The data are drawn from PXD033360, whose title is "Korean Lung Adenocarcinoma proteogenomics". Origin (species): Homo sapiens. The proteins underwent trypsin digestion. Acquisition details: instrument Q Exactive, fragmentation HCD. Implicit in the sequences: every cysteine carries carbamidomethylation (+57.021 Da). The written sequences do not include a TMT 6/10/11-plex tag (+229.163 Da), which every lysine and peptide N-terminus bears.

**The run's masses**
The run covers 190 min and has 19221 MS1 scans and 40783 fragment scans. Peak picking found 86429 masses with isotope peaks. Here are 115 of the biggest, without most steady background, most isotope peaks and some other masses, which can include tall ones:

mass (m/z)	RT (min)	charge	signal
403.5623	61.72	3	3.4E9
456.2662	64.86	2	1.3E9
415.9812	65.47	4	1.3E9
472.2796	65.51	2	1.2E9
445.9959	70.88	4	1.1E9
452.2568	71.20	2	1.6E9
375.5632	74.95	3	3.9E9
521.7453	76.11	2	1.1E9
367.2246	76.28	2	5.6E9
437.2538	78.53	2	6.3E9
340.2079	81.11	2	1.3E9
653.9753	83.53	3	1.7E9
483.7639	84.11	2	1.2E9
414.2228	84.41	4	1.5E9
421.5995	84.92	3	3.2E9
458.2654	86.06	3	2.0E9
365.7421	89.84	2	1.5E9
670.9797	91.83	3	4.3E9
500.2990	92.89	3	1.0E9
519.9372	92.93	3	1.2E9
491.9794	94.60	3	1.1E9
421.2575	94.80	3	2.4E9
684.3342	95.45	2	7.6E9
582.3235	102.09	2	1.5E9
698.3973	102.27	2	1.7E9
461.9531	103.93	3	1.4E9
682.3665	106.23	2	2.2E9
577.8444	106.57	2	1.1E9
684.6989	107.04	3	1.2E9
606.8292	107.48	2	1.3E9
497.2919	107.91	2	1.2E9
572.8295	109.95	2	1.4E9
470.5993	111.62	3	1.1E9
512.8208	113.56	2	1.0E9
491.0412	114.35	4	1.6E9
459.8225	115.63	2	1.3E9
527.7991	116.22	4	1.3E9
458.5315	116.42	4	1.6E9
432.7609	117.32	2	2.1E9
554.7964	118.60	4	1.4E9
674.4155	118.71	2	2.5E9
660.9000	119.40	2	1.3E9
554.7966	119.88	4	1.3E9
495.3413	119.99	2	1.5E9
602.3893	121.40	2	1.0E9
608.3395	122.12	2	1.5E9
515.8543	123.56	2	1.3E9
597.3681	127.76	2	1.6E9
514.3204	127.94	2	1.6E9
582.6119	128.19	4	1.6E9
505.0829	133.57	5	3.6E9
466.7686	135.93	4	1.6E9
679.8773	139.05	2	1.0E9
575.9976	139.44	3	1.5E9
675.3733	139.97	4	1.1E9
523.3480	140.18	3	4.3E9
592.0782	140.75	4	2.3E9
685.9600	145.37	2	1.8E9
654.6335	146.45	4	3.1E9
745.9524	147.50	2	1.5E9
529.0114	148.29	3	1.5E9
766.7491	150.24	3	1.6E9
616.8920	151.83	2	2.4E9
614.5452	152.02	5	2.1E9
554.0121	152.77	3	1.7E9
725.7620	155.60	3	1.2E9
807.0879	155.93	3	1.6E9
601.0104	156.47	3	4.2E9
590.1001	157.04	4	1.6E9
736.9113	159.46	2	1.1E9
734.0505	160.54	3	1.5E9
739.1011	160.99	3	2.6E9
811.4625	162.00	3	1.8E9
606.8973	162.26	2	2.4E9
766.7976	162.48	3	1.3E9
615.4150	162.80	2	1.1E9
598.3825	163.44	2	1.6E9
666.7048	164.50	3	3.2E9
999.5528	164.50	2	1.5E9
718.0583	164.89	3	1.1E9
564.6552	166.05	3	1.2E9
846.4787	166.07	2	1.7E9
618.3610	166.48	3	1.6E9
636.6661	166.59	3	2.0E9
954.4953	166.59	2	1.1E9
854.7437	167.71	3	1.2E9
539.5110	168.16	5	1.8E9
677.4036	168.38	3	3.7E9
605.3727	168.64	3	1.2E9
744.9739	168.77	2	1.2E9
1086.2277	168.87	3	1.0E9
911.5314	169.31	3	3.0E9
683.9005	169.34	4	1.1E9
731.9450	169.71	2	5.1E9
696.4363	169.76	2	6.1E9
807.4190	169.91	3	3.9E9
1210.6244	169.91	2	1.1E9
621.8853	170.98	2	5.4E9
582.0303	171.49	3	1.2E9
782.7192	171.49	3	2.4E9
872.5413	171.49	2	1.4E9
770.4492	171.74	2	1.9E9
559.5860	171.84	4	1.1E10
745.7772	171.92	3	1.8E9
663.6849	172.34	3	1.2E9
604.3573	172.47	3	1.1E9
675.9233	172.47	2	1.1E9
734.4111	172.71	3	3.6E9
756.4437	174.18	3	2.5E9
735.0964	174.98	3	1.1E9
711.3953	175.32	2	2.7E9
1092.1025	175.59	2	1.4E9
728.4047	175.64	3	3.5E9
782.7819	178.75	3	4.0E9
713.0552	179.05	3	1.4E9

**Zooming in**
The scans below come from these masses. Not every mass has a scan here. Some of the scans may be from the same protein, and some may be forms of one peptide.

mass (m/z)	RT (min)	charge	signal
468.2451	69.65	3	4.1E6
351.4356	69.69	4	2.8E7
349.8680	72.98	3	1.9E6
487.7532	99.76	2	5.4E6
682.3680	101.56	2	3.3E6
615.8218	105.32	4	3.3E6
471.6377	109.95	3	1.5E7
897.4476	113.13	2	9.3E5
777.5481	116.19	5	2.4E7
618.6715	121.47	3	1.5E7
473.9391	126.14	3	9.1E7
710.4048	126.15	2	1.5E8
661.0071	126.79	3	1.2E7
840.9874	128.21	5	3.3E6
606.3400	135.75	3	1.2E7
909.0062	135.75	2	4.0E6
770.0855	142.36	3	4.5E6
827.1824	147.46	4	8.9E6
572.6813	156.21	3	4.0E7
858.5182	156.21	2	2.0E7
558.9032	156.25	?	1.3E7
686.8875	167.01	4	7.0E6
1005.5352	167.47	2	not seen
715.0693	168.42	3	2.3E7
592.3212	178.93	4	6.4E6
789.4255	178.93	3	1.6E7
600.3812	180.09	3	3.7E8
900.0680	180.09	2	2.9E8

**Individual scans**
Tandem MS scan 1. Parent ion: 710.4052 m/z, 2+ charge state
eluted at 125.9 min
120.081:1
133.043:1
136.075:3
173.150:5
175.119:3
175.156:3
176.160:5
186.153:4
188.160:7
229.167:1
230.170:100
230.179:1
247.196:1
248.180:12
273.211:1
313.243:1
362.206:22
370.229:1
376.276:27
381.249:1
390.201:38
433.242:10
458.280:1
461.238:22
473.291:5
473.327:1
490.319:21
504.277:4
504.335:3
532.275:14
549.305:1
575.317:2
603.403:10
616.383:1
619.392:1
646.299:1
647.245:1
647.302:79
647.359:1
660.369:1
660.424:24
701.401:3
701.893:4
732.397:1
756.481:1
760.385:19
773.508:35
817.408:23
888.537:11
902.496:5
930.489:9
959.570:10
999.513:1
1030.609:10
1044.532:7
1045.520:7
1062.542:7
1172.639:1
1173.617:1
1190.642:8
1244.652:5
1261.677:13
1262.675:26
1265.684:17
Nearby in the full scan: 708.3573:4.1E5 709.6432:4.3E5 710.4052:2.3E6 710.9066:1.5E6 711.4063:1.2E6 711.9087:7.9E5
Leading candidate: CAADLGLNK
Posterior probability: 0.99
Competing matches: -
Protein: Adenosine 5'-monophosphoramidase HINT1 (HINT1, P49773)
Peak annotations: y1 376.28, y2 490.32, y3 603.40, y4 660.42, y5 773.51, y6 888.54, y7 959.57, y8 1030.61, b1 390.20, b2 461.24, b3 532.28, b4 647.30, b5 760.39, b6 817.41, b7 930.49, b8 1044.53, y2-NH3 473.29, y5-NH3 756.48, a1 362.21, a2 433.24, a3 504.28, a7 902.50, prec-H2O 2+ 701.40, prec-NH3 2+ 701.89, Imm-C(cam) 133.04, intact tag 230.17

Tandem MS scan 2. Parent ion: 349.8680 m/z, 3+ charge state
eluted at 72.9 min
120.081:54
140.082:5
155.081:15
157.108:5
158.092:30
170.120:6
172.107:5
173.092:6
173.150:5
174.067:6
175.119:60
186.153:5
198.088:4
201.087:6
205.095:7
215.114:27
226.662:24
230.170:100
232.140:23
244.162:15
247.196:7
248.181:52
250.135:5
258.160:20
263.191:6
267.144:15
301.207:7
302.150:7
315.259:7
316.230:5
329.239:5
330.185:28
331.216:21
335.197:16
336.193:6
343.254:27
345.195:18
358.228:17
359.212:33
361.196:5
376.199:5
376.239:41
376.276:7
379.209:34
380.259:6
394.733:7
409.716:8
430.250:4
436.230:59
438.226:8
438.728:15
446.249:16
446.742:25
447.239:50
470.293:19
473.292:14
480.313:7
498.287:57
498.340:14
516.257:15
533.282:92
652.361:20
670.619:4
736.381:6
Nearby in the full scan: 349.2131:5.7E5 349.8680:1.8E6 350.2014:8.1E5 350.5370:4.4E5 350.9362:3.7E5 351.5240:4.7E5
Leading candidate: ERPGFGR
Posterior probability: 0.99
Competing matches: -
Protein: ATP-dependent RNA helicase DDX3Y (DDX3Y, O15523)
Peak annotations: y1 175.12, y2 232.14, y3 379.21, y4 436.23, y5 533.28, y5 2+ 267.14, y6 2+ 345.20, b1 359.21, b2 2+ 258.16, b4 2+ 335.20, y1-H2O 157.11, y1-NH3 158.09, y2-NH3 215.11, y3-H2O 361.20, y5-NH3 516.26, b2-NH3 498.29, b4-NH3 652.36, a1 331.22, internal-PG 155.08, internal-GF 205.10, internal-PGF 302.15, Imm-F 120.08, intact tag 230.17

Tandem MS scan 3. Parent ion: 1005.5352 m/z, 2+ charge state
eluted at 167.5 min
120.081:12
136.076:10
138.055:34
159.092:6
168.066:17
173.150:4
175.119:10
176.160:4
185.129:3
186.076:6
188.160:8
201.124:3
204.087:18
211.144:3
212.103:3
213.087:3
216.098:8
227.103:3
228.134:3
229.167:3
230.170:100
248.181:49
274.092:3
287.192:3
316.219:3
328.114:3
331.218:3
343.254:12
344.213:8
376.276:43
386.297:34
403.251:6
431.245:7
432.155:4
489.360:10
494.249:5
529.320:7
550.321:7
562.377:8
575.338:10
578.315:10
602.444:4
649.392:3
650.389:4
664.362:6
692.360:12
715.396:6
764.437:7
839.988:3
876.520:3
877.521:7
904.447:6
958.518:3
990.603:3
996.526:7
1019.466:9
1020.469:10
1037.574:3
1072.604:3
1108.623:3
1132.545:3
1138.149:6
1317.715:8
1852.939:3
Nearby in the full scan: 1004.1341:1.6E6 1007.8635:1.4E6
Leading candidate: not identified

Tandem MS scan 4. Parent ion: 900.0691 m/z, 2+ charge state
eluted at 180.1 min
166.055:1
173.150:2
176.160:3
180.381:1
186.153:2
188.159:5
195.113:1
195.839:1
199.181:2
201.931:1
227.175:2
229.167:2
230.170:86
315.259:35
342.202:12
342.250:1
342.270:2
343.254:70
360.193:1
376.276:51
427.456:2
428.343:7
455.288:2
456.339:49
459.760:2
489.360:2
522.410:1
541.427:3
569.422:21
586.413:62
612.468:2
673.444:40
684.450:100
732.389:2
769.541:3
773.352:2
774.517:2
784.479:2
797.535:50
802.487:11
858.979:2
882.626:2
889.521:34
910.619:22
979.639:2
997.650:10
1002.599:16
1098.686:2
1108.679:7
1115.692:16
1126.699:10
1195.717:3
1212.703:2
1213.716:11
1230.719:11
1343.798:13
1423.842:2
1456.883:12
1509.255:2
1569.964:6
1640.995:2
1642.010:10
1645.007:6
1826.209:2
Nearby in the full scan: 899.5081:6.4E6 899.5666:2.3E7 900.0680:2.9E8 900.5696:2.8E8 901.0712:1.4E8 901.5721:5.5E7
Leading candidate: IILDLISESPIK
Posterior probability: 0.99
Competing matches: -
Protein: Heterogeneous nuclear ribonucleoprotein K (HNRNPK, P61978)
Peak annotations: y1 376.28, y2 489.36, y3 586.41, y4 673.44, y5 802.49, y6 889.52, y7 1002.60, y8 1115.69, y9 1230.72, y10 1343.80, y11 1456.88, b1 343.25, b2 456.34, b3 569.42, b4 684.45, b5 797.54, b6 910.62, b7 997.65, b8 1126.70, b9 1213.72, y5-H2O 784.48, y9-H2O 1212.70, b7-H2O 979.64, b8-H2O 1108.68, b9-H2O 1195.72, a1 315.26, a2 428.34, a3 541.43, a5 769.54, a6 882.63, internal-IL-CO 199.18, internal-IL 227.18, internal-ILD 342.20, internal-ILDL 455.29, intact tag 230.17

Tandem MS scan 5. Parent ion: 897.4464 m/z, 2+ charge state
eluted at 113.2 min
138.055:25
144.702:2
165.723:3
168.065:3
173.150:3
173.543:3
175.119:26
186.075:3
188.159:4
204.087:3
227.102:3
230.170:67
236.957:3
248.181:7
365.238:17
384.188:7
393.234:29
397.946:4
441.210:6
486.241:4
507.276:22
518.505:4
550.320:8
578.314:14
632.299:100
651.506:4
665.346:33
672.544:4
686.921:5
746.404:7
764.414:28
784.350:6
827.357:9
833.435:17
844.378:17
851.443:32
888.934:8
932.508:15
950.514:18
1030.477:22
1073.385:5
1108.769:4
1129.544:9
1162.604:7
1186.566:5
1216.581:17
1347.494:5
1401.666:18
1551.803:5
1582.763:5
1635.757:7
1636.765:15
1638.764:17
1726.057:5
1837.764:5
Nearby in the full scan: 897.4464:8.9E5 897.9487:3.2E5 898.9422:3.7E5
Leading candidate: YNASVSVPDSSGPER
Posterior probability: 0.99
Competing matches: -
Protein: Heterogeneous nuclear ribonucleoprotein K (HNRNPK, P61978)
Peak annotations: y1 175.12, y6 632.30, y8 844.38, y10 1030.48, y11 1129.54, y12 1216.58, y14 1401.67, b1 393.23, b2 507.28, b3 578.31, b4 665.35, b5 764.41, b6 851.44, b7 950.51, b9 1162.60, y3-NH3 384.19, y4-NH3 441.21, y8-NH3 827.36, b5-H2O 746.40, b6-H2O 833.44, b7-H2O 932.51, a1 365.24, a3 550.32, prec-NH3 2+ 888.93, internal-PE 227.10, intact tag 230.17

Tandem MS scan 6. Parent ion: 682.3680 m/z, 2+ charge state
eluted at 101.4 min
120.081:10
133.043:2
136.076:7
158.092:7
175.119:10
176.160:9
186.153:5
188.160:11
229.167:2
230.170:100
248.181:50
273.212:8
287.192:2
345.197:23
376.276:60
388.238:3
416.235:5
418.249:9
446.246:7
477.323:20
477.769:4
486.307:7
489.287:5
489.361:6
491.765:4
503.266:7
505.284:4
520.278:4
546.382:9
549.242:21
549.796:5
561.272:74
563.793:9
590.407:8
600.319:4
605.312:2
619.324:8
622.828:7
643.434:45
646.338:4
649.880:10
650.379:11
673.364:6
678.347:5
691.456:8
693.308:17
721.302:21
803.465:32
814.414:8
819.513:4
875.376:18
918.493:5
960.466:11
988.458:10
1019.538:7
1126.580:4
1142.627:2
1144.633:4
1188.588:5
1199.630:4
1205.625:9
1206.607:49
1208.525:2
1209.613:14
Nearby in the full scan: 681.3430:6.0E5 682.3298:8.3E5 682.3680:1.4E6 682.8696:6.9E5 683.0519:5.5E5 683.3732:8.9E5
Leading candidate: DTDCPGIK
Posterior probability: 0.99
Competing matches: -
Protein: Elafin (PI3, P19957)
Peak annotations: y1 376.28, y2 489.36, y3 546.38, y4 643.43, y5 803.47, y6 918.49, y7 1019.54, b1 345.20, b2 446.25, b3 561.27, b4 721.30, b6 875.38, b7 988.46, a2 418.25, a4 693.31, a7 960.47, prec-H2O 2+ 673.36, Imm-C(cam) 133.04, intact tag 230.17

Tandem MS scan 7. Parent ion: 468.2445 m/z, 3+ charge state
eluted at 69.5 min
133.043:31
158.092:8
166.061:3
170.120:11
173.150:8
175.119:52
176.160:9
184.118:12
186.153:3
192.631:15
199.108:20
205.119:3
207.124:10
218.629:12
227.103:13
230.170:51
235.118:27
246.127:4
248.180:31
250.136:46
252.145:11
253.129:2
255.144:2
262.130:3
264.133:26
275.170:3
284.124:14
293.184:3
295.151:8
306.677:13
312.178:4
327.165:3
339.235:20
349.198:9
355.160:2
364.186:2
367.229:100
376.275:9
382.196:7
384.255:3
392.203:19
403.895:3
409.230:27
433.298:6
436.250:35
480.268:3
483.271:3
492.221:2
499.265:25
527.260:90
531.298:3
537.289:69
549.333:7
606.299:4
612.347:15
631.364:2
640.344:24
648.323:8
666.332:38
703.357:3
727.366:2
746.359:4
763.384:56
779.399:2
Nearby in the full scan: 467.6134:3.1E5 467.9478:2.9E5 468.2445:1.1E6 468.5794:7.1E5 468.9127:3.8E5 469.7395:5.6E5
Leading candidate: HCLPEGAPHR
Posterior probability: 0.99
Competing matches: -
Protein: Nidogen-2 (NID2, Q14112)
Peak annotations: y1 175.12, y2 312.18, y3 409.23, y3 2+ 205.12, y4 480.27, y5 537.29, y6 666.33, y7 763.38, y7 2+ 382.20, b1 367.23, b1 2+ 184.12, b2 527.26, b2 2+ 264.13, b3 640.34, y1-NH3 158.09, y2-NH3 295.15, y3-NH3 392.20, y6-H2O 648.32, y7-NH3 746.36, a1 339.24, a2 499.27, a3 612.35, internal-PE-CO 199.11, internal-PH-CO 207.12, internal-PE 227.10, internal-PH 235.12, internal-PEG 284.12, internal-PEGA 355.16, Imm-C(cam) 133.04, intact tag 230.17

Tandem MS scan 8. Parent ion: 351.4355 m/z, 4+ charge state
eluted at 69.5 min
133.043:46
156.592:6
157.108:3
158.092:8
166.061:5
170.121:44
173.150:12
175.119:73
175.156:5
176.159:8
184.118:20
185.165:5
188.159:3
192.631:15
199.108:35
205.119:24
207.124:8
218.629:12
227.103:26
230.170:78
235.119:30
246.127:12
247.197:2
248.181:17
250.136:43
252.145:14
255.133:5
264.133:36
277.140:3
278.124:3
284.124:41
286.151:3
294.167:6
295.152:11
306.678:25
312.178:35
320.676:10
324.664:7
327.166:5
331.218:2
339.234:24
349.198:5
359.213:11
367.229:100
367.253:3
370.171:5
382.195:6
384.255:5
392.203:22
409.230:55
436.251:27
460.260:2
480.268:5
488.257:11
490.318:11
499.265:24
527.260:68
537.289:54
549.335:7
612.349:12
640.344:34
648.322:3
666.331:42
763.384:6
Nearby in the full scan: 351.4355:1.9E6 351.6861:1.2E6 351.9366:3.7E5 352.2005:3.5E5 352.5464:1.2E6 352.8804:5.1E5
Same neutral mass as scan 7, in a different charge state and at about the same time. Shared peaks include that scan's y2, y3, y3 2+, y4, y5, y6, y7 and y7 2+.
Leading candidate: HCLPEGAPHR
Posterior probability: 0.99
Competing matches: -
Protein: Nidogen-2 (NID2, Q14112)
Peak annotations: y1 175.12, y2 312.18, y2 2+ 156.59, y3 409.23, y3 2+ 205.12, y4 480.27, y5 537.29, y6 666.33, y7 763.38, y7 2+ 382.20, y7 3+ 255.13, b1 367.23, b1 2+ 184.12, b2 527.26, b2 2+ 264.13, b3 640.34, b3 2+ 320.68, y1-H2O 157.11, y1-NH3 158.09, y2-H2O 294.17, y2-NH3 295.15, y3-NH3 392.20, y6-H2O 648.32, y6-H2O 2+ 324.66, a1 339.23, a2 499.27, a3 612.35, internal-PE-CO 199.11, internal-PH-CO 207.12, internal-PE 227.10, internal-PH 235.12, internal-PEG 284.12, Imm-C(cam) 133.04, intact tag 230.17

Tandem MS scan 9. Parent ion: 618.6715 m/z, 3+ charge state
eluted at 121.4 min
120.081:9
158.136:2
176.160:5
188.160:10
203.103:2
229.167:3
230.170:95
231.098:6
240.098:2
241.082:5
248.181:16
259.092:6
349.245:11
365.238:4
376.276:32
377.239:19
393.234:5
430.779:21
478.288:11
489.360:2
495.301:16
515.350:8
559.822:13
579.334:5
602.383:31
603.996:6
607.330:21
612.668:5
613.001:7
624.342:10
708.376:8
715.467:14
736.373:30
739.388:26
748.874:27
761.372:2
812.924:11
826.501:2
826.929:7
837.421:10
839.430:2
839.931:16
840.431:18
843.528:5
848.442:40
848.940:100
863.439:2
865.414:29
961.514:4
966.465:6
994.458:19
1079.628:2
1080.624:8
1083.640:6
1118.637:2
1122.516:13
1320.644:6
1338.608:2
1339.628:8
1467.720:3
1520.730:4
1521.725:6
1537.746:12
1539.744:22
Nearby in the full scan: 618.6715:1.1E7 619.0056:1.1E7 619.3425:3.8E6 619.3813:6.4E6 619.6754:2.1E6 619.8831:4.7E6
Leading candidate: FTEEEEQLSRK
Posterior probability: 0.99
Competing matches: -
Protein: Cocaine esterase (CES2, O00748)
Peak annotations: y1 376.28, y5 2+ 430.78, y6 2+ 495.30, y7 1118.64, y7 2+ 559.82, y8 2+ 624.34, y10 2+ 739.39, b1 377.24, b2 478.29, b3 607.33, b4 736.37, b5 865.41, b6 994.46, b7 1122.52, y2-NH3 515.35, y3-NH3 602.38, y4-NH3 715.47, y5-NH3 843.53, a1 349.25, a3 579.33, a4 708.38, a5 837.42, a6 966.47, prec-H2O 3+ 612.67, prec-NH3 3+ 613.00, internal-TE-CO 203.10, internal-TE 231.10, internal-EE-H2O 241.08, internal-EE 259.09, Imm-F 120.08, intact tag 230.17

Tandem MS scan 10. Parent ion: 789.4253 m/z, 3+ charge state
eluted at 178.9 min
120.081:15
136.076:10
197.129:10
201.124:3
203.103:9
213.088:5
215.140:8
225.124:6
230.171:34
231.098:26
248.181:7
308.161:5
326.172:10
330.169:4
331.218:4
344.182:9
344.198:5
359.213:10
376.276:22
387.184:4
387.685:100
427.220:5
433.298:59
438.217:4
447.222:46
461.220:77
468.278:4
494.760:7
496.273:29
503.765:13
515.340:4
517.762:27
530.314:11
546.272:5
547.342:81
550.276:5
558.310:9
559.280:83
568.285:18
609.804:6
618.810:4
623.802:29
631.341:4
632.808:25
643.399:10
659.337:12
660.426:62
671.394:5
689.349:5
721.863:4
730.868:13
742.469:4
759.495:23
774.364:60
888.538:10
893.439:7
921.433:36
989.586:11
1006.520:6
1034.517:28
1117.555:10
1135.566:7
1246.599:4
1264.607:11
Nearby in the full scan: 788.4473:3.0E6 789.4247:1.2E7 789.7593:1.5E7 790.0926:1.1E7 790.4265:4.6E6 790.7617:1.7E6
Leading candidate: EHYDFLTELTEVLNGK
Posterior probability: 0.99
Competing matches: -
Protein: Metalloreductase STEAP4 (STEAP4, Q687X5)
Peak annotations: y1 376.28, y2 433.30, y3 547.34, y4 660.43, y5 759.50, y6 888.54, y7 989.59, b1 359.21, b2 496.27, b3 659.34, b3 2+ 330.17, b4 774.36, b4 2+ 387.69, b5 921.43, b5 2+ 461.22, b6 1034.52, b6 2+ 517.76, b7 1135.57, b7 2+ 568.29, b8 1264.61, b8 2+ 632.81, b9 2+ 689.35, y3-NH3 530.31, y4-NH3 643.40, y5-NH3 742.47, b7-H2O 1117.56, b7-H2O 2+ 559.28, b8-H2O 1246.60, b8-H2O 2+ 623.80, b10-H2O 2+ 730.87, a1 331.22, a2 468.28, a3 631.34, a5 893.44, a6 1006.52, internal-LT-H2O 197.13, internal-TE-CO 203.10, internal-TE-H2O 213.09, internal-LT 215.14, internal-TE 231.10, internal-LTE-H2O 326.17, internal-LTE 344.18, Imm-F 120.08, Imm-Y 136.08, intact tag 230.17

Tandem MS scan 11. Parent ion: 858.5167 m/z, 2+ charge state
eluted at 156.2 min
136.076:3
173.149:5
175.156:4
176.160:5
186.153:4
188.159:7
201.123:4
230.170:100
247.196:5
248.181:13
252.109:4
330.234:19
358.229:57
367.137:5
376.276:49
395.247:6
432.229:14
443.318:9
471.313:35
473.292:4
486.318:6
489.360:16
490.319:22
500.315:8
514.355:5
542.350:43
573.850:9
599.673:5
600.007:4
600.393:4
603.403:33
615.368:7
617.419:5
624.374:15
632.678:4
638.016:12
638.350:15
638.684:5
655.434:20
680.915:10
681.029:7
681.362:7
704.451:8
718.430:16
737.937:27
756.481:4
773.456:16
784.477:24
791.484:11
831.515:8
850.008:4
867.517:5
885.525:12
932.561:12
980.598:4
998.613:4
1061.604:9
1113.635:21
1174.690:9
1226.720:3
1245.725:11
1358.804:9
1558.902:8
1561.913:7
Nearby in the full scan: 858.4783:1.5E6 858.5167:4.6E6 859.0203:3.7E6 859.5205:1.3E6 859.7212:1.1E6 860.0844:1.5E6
Leading candidate: QLALETIDINK
Posterior probability: 0.99
Competing matches: -
Protein: Splicing factor 3A subunit 2 (SF3A2, Q15428)
Peak annotations: y1 376.28, y2 490.32, y3 603.40, y4 718.43, y5 831.52, y6 932.56, y7 1061.60, y8 1174.69, y9 1245.73, y10 1358.80, b1 358.23, b2 471.31, b3 542.35, b4 655.43, b5 784.48, b6 885.53, b7 998.61, b8 1113.64, b9 1226.72, y2-NH3 473.29, b6-H2O 867.52, b7-H2O 980.60, a1 330.23, a2 443.32, a3 514.36, a5 756.48, prec-NH3 2+ 850.01, intact tag 230.17

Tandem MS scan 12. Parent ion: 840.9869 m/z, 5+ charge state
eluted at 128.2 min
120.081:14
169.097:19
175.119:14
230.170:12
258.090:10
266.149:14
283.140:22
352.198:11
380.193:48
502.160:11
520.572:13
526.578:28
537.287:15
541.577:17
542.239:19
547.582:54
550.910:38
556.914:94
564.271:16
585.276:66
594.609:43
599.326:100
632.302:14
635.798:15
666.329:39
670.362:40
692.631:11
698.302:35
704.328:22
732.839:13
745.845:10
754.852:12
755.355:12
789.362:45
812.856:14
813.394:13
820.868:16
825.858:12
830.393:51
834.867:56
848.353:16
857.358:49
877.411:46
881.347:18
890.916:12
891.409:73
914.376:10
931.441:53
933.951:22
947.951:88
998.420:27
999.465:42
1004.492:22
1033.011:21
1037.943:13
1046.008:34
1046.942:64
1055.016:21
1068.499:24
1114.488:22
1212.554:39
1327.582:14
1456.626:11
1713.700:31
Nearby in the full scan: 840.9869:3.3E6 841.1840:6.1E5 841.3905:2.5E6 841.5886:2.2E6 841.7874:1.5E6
Leading candidate: SGYEFADDRHTCILITPPANPCEDGSHTCAPAGQAR
Posterior probability: 0.99
Competing matches: -
Protein: Nidogen-2 (NID2, Q14112)
Peak annotations: y1 175.12, y6 599.33, y7 670.36, y8 830.39, y9 931.44, y10 1068.50, y12 1212.55, y13 1327.58, y14 1456.63, y16 1713.70, y16 2+ 857.36, y17 2+ 914.38, y19 2+ 998.42, y20 2+ 1046.94, y20 3+ 698.30, b3 537.29, b4 666.33, b5 813.39, b7 999.47, b8 1114.49, b9 2+ 635.80, b10 2+ 704.33, b11 2+ 754.85, b12 2+ 834.87, b12 3+ 556.91, b13 2+ 891.41, b13 3+ 594.61, b14 2+ 947.95, b14 3+ 632.30, b15 2+ 1004.49, b16 2+ 1055.02, y16-H2O 2+ 848.35, y20-H2O 2+ 1037.94, b11-H2O 2+ 745.85, b12-H2O 2+ 825.86, b16-H2O 2+ 1046.01, internal-PA 169.10, internal-PC 258.09, internal-PPA 266.15, internal-PAN 283.14, internal-PPAN 380.19, internal-PCED 502.16, Imm-F 120.08, intact tag 230.17, b11 2+ isotope 755.36

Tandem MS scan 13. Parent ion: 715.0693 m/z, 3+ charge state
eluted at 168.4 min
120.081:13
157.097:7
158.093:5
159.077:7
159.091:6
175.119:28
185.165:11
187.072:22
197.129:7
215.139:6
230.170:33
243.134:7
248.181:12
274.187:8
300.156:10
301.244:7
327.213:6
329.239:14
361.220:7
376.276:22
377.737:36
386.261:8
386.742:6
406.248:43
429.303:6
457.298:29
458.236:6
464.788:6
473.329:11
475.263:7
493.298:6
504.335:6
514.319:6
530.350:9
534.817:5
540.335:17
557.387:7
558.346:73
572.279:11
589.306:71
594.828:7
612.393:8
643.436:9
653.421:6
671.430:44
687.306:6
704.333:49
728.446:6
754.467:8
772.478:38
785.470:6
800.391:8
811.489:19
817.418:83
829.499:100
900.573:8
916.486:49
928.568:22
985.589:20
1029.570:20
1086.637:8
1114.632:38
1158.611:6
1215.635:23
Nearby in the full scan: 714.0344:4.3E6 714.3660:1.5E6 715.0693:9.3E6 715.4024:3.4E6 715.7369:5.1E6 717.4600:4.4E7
Leading candidate: VGATLTGVGELVLDNNSVR
Posterior probability: 0.99
Competing matches: -
Protein: Mitochondrial ubiquitin ligase activator of NFKB 1 (MUL1, Q969V5)
Peak annotations: y1 175.12, y2 274.19, y3 361.22, y4 475.26, y5 589.31, y6 704.33, y7 817.42, y8 916.49, y9 1029.57, y10 1158.61, y11 1215.64, b1 329.24, b2 386.26, b3 457.30, b4 558.35, b5 671.43, b6 772.48, b7 829.50, b8 928.57, b9 985.59, b10 1114.63, y1-NH3 158.09, y4-NH3 458.24, y5-NH3 572.28, y6-NH3 687.31, y7-NH3 800.39, b4-H2O 540.34, b5-H2O 653.42, b6-H2O 754.47, b7-H2O 811.49, a1 301.24, a3 429.30, a4 530.35, a5 643.44, a8 900.57, a10 1086.64, internal-GV 157.10, internal-TG 159.08, internal-GE 187.07, internal-TL-H2O 197.13, internal-TL 215.14, internal-EL 243.13, internal-GEL 300.16, intact tag 230.17

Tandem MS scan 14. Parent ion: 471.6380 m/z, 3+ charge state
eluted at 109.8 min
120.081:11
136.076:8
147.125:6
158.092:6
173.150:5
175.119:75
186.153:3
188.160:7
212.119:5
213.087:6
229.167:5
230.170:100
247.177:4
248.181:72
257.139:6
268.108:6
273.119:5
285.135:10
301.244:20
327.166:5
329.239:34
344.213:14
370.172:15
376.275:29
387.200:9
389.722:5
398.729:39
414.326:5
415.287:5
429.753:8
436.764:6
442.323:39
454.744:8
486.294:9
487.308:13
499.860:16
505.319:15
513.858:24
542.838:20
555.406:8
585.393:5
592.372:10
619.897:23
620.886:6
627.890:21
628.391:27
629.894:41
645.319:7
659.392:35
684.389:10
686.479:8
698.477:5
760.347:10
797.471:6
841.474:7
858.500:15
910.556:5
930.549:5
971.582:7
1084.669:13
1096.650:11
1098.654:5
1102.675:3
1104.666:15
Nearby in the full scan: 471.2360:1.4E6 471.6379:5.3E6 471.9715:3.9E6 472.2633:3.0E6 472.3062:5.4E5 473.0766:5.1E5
Leading candidate: VLIGGKPDR
Posterior probability: 0.98
Competing matches: -
Protein: Heterogeneous nuclear ribonucleoprotein K (HNRNPK, P61978)
Peak annotations: y1 175.12, y3 387.20, y6 858.50, y6 2+ 429.75, y7 971.58, y7 2+ 486.29, y8 1084.67, y8 2+ 542.84, b1 329.24, b2 442.32, b3 555.41, b6 2+ 513.86, b8 2+ 619.90, y1-NH3 158.09, y2-NH3 273.12, y3-NH3 370.17, y6-NH3 841.47, a1 301.24, a2 414.33, internal-IGGK 585.39, intact tag 230.17

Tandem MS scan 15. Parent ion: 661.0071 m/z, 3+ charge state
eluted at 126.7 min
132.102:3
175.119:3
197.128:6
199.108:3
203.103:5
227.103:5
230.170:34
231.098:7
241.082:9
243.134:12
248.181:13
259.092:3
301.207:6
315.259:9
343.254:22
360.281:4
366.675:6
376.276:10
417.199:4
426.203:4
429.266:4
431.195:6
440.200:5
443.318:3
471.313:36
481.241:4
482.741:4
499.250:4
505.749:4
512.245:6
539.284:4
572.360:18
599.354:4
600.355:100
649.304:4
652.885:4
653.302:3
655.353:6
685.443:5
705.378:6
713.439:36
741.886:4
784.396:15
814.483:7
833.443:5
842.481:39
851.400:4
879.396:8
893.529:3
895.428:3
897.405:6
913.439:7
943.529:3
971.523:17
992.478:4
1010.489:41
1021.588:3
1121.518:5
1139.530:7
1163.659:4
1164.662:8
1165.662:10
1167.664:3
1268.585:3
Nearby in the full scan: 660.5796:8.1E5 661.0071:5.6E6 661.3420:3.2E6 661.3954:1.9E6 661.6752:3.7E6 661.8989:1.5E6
Leading candidate: IQELEEPEERHTEL
Posterior probability: 0.99
Competing matches: -
Protein: Cocaine esterase (CES2, O00748)
Peak annotations: y1 132.10, y4 499.25, y5 655.35, y6 784.40, y7 913.44, y8 1010.49, y8 2+ 505.75, y9 1139.53, y10 1268.59, b1 343.25, b2 471.31, b3 600.36, b4 713.44, b5 842.48, b6 971.52, b10 2+ 741.89, y2-H2O 243.13, y4-H2O 481.24, y7-H2O 895.43, y8-H2O 992.48, y9-H2O 1121.52, a1 315.26, a2 443.32, a3 572.36, a4 685.44, a5 814.48, a6 943.53, internal-EP-CO 199.11, internal-TE-CO 203.10, internal-EP 227.10, internal-TE 231.10, internal-EE-H2O 241.08, internal-EE 259.09, internal-PEER 512.25, internal-PEERH 649.30, intact tag 230.17

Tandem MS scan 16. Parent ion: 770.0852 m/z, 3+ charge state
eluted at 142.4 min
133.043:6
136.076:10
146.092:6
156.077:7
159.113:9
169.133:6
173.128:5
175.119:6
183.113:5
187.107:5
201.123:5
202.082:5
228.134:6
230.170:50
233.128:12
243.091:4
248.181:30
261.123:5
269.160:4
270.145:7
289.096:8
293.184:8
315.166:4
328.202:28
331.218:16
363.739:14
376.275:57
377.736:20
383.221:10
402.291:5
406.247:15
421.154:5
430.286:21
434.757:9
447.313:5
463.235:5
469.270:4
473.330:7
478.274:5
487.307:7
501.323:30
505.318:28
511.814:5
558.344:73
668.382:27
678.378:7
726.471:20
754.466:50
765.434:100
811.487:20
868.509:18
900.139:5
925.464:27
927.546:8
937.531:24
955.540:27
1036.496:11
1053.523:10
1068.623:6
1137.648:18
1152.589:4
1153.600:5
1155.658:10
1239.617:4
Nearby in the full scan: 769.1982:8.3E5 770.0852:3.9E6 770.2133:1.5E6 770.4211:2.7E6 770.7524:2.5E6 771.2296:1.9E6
Leading candidate: TVAGPVGGSLSVQCPYEK isolated at M+1
Posterior probability: 0.99
Competing matches: -
Protein: CMRF35-like molecule 8 (CD300A, Q9UGN4)
Peak annotations: y1 376.28, y2 505.32, y3 668.38, y4 765.43, y4 2+ 383.22, y5 925.46, y5 2+ 463.24, y6 1053.52, y7 1152.59, y8 1239.62, b1 331.22, b2 430.29, b3 501.32, b4 558.34, b6 754.47, b7 811.49, b8 868.51, b9 955.54, b10 1068.62, b11 1155.66, y2-H2O 487.31, y6-NH3 1036.50, b9-H2O 937.53, b11-H2O 1137.65, a2 402.29, a3 473.33, a6 726.47, a9 927.55, internal-SV-CO 159.11, internal-SL-CO 173.13, internal-SL-H2O 183.11, internal-SV 187.11, internal-SL 201.12, internal-GGS 202.08, internal-VQ 228.13, internal-PY-CO 233.13, internal-PY 261.12, internal-QC 289.10, internal-SVQ 315.17, internal-CPY 421.15, Imm-C(cam) 133.04, Imm-Y 136.08, intact tag 230.17, y7 isotope 1153.60

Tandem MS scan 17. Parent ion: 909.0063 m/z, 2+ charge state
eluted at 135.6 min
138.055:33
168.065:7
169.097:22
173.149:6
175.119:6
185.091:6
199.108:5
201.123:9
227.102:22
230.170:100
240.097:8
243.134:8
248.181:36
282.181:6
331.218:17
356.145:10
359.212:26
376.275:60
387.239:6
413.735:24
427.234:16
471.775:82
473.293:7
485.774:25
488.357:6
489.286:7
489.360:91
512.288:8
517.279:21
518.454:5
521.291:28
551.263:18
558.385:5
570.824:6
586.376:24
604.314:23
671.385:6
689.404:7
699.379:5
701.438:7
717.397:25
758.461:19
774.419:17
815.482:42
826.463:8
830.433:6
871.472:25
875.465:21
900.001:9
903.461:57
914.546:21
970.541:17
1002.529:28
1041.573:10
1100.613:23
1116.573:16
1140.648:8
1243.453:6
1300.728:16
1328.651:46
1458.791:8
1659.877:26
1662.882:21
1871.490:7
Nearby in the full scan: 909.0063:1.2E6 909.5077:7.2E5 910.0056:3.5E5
Leading candidate: EGTSLGEVGGPDLK
Posterior probability: 0.99
Competing matches: -
Protein: Nidogen-2 (NID2, Q14112)
Peak annotations: y1 376.28, y2 489.36, y4 701.44, y5 758.46, y6 815.48, y7 914.55, y9 1100.61, y11 1300.73, y13 1458.79, b1 359.21, b3 517.28, b4 604.31, b5 717.40, b6 774.42, b7 903.46, b8 1002.53, b10 1116.57, b12 1328.65, y3-H2O 586.38, a1 331.22, a3 489.29, a5 689.40, a7 875.47, prec-H2O 2+ 900.00, internal-SL 201.12, intact tag 230.17

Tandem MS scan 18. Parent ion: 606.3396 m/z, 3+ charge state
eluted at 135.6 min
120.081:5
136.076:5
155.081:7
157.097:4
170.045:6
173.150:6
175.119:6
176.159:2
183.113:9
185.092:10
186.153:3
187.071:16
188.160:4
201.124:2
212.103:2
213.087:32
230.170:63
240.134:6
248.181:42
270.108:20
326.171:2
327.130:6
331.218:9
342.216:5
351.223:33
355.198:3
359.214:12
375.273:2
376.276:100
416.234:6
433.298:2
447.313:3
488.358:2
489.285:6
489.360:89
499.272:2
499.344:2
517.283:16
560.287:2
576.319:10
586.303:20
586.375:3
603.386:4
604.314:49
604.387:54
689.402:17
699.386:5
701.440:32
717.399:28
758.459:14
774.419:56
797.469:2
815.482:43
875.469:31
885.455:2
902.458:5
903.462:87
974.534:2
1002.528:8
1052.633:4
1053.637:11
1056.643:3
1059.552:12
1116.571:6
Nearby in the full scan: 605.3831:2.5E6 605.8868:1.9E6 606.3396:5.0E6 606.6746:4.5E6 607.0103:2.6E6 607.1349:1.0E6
The same neutral mass as scan 17, at another charge and at about the same time. Shared peaks include scan 17's b7, b8, b10, y1, y2, y4, y5 and y6.
Leading candidate: EGTSLGEVGGPDLK
Posterior probability: 0.99
Competing matches: -
Protein: Nidogen-2 (NID2, Q14112)
Peak annotations: y1 376.28, y2 489.36, y3 604.39, y4 701.44, y4 2+ 351.22, y5 758.46, y6 815.48, b1 359.21, b2 416.23, b3 517.28, b4 604.31, b5 717.40, b6 774.42, b7 903.46, b8 1002.53, b9 1059.55, b10 1116.57, y3-H2O 586.38, y4-H2O 2+ 342.22, y6-H2O 797.47, b3-H2O 499.27, b4-H2O 586.30, b5-H2O 699.39, b7-H2O 885.46, a1 331.22, a3 489.29, a4 576.32, a5 689.40, a7 875.47, a8 974.53, internal-GP 155.08, internal-VG 157.10, internal-SL-H2O 183.11, internal-PD-CO 185.09, internal-GE 187.07, internal-SL 201.12, internal-GGP 212.10, internal-PD 213.09, internal-GPD 270.11, internal-PDL 326.17, internal-GGPD 327.13, intact tag 230.17

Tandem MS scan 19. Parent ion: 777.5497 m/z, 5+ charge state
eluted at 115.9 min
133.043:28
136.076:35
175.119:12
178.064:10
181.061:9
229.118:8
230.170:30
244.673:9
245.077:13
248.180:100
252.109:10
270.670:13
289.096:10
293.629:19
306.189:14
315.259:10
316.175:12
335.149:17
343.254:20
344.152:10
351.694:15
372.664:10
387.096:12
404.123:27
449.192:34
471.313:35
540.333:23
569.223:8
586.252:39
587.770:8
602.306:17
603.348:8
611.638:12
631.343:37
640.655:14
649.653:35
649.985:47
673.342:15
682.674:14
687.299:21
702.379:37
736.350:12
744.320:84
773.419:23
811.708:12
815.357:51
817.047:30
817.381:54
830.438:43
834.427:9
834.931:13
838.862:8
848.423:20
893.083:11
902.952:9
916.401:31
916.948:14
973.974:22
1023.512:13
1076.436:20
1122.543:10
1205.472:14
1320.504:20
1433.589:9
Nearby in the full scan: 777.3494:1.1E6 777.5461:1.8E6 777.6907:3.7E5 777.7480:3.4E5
Leading candidate: none found

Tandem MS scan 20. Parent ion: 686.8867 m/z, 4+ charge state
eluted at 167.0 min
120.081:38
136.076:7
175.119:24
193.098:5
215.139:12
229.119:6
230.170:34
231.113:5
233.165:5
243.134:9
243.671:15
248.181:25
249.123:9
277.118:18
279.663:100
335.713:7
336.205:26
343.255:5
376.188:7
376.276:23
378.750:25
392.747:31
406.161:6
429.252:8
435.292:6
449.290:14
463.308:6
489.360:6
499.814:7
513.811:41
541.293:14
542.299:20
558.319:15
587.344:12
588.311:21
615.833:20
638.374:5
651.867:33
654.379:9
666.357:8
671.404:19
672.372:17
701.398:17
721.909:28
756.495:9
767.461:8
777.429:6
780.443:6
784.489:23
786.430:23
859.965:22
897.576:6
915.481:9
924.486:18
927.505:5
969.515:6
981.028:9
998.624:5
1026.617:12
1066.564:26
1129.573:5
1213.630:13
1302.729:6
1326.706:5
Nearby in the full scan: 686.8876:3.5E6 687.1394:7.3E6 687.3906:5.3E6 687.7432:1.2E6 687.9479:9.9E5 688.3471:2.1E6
Leading candidate: RGDLIIEFEVIFPERIPQTSR
Posterior probability: 0.99
Competing matches: -
Protein: DnaJ homolog subfamily B member 1 (DNAJB1, P25685)
Peak annotations: y1 175.12, y5 588.31, y6 701.40, y7 2+ 429.25, y9 2+ 542.30, y10 2+ 615.83, y11 2+ 672.37, y12 2+ 721.91, y13 2+ 786.43, y14 2+ 859.97, y15 2+ 924.49, y16 2+ 981.03, b3 558.32, b3 2+ 279.66, b4 671.40, b4 2+ 336.21, b5 784.49, b5 2+ 392.75, b6 897.58, b6 2+ 449.29, b7 1026.62, b7 2+ 513.81, b8 2+ 587.34, b9 1302.73, b9 2+ 651.87, y8-NH3 969.52, y9-NH3 1066.56, y10-NH3 1213.63, y11-NH3 1326.71, y13-H2O 2+ 777.43, y15-H2O 2+ 915.48, b3-NH3 541.29, b4-NH3 654.38, b5-NH3 767.46, a5 756.50, a7 998.62, internal-IE-CO 215.14, internal-DL 229.12, internal-IE 243.13, internal-EF-CO 249.12, internal-EF 277.12, internal-FEV 376.19, internal-EFE 406.16, Imm-F 120.08, intact tag 230.17

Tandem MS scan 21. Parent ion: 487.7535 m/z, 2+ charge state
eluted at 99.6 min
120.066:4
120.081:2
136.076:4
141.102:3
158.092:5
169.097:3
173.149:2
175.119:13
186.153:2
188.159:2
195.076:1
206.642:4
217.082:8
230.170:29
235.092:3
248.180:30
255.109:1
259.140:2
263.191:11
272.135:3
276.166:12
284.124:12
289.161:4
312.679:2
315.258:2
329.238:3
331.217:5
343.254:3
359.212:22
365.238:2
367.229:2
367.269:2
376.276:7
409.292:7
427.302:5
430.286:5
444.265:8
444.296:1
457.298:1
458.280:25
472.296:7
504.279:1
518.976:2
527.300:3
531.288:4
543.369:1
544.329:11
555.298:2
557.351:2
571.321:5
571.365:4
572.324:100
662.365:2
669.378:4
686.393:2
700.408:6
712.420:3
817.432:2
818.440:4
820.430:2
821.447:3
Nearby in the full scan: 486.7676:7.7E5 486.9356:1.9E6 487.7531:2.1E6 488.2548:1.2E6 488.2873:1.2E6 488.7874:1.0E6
Leading candidate: EVNPADT
Posterior probability: 0.99
Competing matches: -
Protein: Mucin-2 (MUC2, Q02817) (or a close relative)
Peak annotations: y1 120.07, y2 235.09, b1 359.21, b2 458.28, b3 572.32, b4 669.38, y2-H2O 217.08, b3-NH3 555.30, a1 331.22, a2 430.29, a3 544.33, internal-PA-CO 141.10, internal-PA 169.10, internal-PAD 284.12, intact tag 230.17

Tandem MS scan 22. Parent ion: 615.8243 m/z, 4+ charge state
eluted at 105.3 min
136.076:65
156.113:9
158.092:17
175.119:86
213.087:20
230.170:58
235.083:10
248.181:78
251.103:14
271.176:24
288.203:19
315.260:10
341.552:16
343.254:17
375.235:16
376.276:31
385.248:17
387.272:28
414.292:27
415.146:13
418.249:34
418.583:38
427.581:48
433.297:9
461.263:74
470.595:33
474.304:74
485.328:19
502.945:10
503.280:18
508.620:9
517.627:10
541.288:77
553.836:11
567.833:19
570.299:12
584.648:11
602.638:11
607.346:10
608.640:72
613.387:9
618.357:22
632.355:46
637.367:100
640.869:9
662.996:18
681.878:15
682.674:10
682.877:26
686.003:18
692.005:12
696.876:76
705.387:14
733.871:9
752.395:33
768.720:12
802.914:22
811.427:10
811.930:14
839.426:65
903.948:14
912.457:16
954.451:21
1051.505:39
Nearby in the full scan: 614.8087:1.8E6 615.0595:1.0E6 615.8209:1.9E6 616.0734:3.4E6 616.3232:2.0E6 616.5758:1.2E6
Leading candidate: IAAQRPREEEPDSDYSVIR
Posterior probability: 0.99
Competing matches: -
Protein: CMRF35-like molecule 8 (CD300A, Q9UGN4)
Peak annotations: y1 175.12, y2 288.20, y3 387.27, y4 474.30, y5 637.37, y6 752.40, y7 839.43, y8 954.45, y9 1051.51, b1 343.25, b2 414.29, b3 485.33, b4 613.39, b5 2+ 385.25, b7 3+ 341.55, b9 2+ 640.87, b9 3+ 427.58, b10 2+ 705.39, b10 3+ 470.60, b11 3+ 502.95, b12 2+ 811.43, b12 3+ 541.29, b13 3+ 570.30, b14 2+ 912.46, b14 3+ 608.64, b15 3+ 663.00, b16 3+ 692.01, y1-NH3 158.09, y2-NH3 271.18, b8-NH3 2+ 567.83, b9-NH3 2+ 632.36, b10-NH3 2+ 696.88, b12-NH3 2+ 802.91, b14-NH3 2+ 903.95, a1 315.26, internal-PD 213.09, internal-YS 251.10, internal-PDSD 415.15, Imm-Y 136.08, intact tag 230.17, b11 3+ isotope 503.28, b12 2+ isotope 811.93

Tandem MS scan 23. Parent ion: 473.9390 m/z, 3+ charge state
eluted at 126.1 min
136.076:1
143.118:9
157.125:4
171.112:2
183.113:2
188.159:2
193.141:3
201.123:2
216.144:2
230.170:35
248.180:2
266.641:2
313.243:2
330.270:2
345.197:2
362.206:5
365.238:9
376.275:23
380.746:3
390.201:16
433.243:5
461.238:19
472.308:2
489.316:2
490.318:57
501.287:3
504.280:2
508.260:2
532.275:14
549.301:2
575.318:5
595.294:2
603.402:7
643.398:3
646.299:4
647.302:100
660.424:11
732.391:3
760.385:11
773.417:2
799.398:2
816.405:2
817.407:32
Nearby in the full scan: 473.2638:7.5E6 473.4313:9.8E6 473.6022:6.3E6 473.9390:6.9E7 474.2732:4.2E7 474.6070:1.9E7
Same neutral mass as scan 1, at another charge and at about the same time. Shared peaks include scan 1's b3, b4, b5, b6, y1, y2, y3 and y4.
Leading candidate: CAADLGLNK
Posterior probability: 0.99
Competing matches: -
Protein: Adenosine 5'-monophosphoramidase HINT1 (HINT1, P49773)
Peak annotations: y1 376.28, y2 490.32, y3 603.40, y4 660.42, b1 390.20, b2 461.24, b3 532.28, b4 647.30, b5 760.39, b6 817.41, y2-H2O 472.31, y4-NH3 643.40, b6-H2O 799.40, a1 362.21, a2 433.24, a3 504.28, a5 732.39, internal-LG-CO 143.12, internal-LG 171.11, intact tag 230.17

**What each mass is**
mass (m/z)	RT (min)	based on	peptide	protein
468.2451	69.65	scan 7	HCLPEGAPHR	NID2
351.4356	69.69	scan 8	HCLPEGAPHR	NID2
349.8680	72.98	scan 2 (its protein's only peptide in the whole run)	ERPGFGR	DDX3Y (rests on one peptide)
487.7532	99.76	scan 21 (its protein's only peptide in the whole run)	EVNPADT	MUC2 (or a close relative) (rests on one peptide)
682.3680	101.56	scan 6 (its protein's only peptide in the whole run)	DTDCPGIK	PI3 (rests on one peptide)
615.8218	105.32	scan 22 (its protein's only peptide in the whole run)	IAAQRPREEEPDSDYSVIR	CD300A (rests on one peptide)
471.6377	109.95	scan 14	VLIGGKPDR	HNRNPK
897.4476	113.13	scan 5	YNASVSVPDSSGPER	HNRNPK
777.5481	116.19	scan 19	unknown	-
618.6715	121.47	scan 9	FTEEEEQLSRK	CES2
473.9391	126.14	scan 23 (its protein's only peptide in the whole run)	CAADLGLNK	HINT1 (rests on one peptide)
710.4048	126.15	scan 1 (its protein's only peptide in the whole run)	CAADLGLNK	HINT1 (rests on one peptide)
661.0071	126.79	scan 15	IQELEEPEERHTEL	CES2
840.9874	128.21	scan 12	SGYEFADDRHTCILITPPANPCEDGSHTCAPAGQAR	NID2
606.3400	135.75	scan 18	EGTSLGEVGGPDLK	NID2
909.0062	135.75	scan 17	EGTSLGEVGGPDLK	NID2
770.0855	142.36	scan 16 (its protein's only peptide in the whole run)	TVAGPVGGSLSVQCPYEK isolated at M+1	CD300A (rests on one peptide)
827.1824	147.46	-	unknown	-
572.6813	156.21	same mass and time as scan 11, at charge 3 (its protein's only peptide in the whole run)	QLALETIDINK	SF3A2 (rests on one peptide)
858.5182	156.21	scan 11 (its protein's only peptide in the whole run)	QLALETIDINK	SF3A2 (rests on one peptide)
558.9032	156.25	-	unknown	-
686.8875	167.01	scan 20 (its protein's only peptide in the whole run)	RGDLIIEFEVIFPERIPQTSR	DNAJB1 (rests on one peptide)
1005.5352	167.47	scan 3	unknown	-
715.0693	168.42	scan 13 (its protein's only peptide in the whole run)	VGATLTGVGELVLDNNSVR	MUL1 (rests on one peptide)
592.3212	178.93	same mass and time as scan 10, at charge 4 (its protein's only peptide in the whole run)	EHYDFLTELTEVLNGK	STEAP4 (rests on one peptide)
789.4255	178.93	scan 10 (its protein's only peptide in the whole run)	EHYDFLTELTEVLNGK	STEAP4 (rests on one peptide)
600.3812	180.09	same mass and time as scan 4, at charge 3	IILDLISESPIK	HNRNPK
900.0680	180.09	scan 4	IILDLISESPIK	HNRNPK

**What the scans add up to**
- Scans 4, 5 and 14: 3 peptides of Heterogeneous nuclear ribonucleoprotein K (HNRNPK, P61978). These scans cover residues 72-86, 193-201 and 208-219 of its 463 residues.
- Scans 7, 8, 12, 17 and 18: 3 peptides of Nidogen-2 (NID2, Q14112). These scans cover residues 367-380, 522-531 and 831-866 of its 1375 residues.
- Scans 9 and 15: 2 peptides of Cocaine esterase (CES2, O00748). These scans cover residues 476-486 and 546-559 of its 559 residues.
- Scans 16 and 22: 2 peptides of CMRF35-like molecule 8 (CD300A, Q9UGN4). These scans cover residues 23-40 and 279-297 of its 299 residues.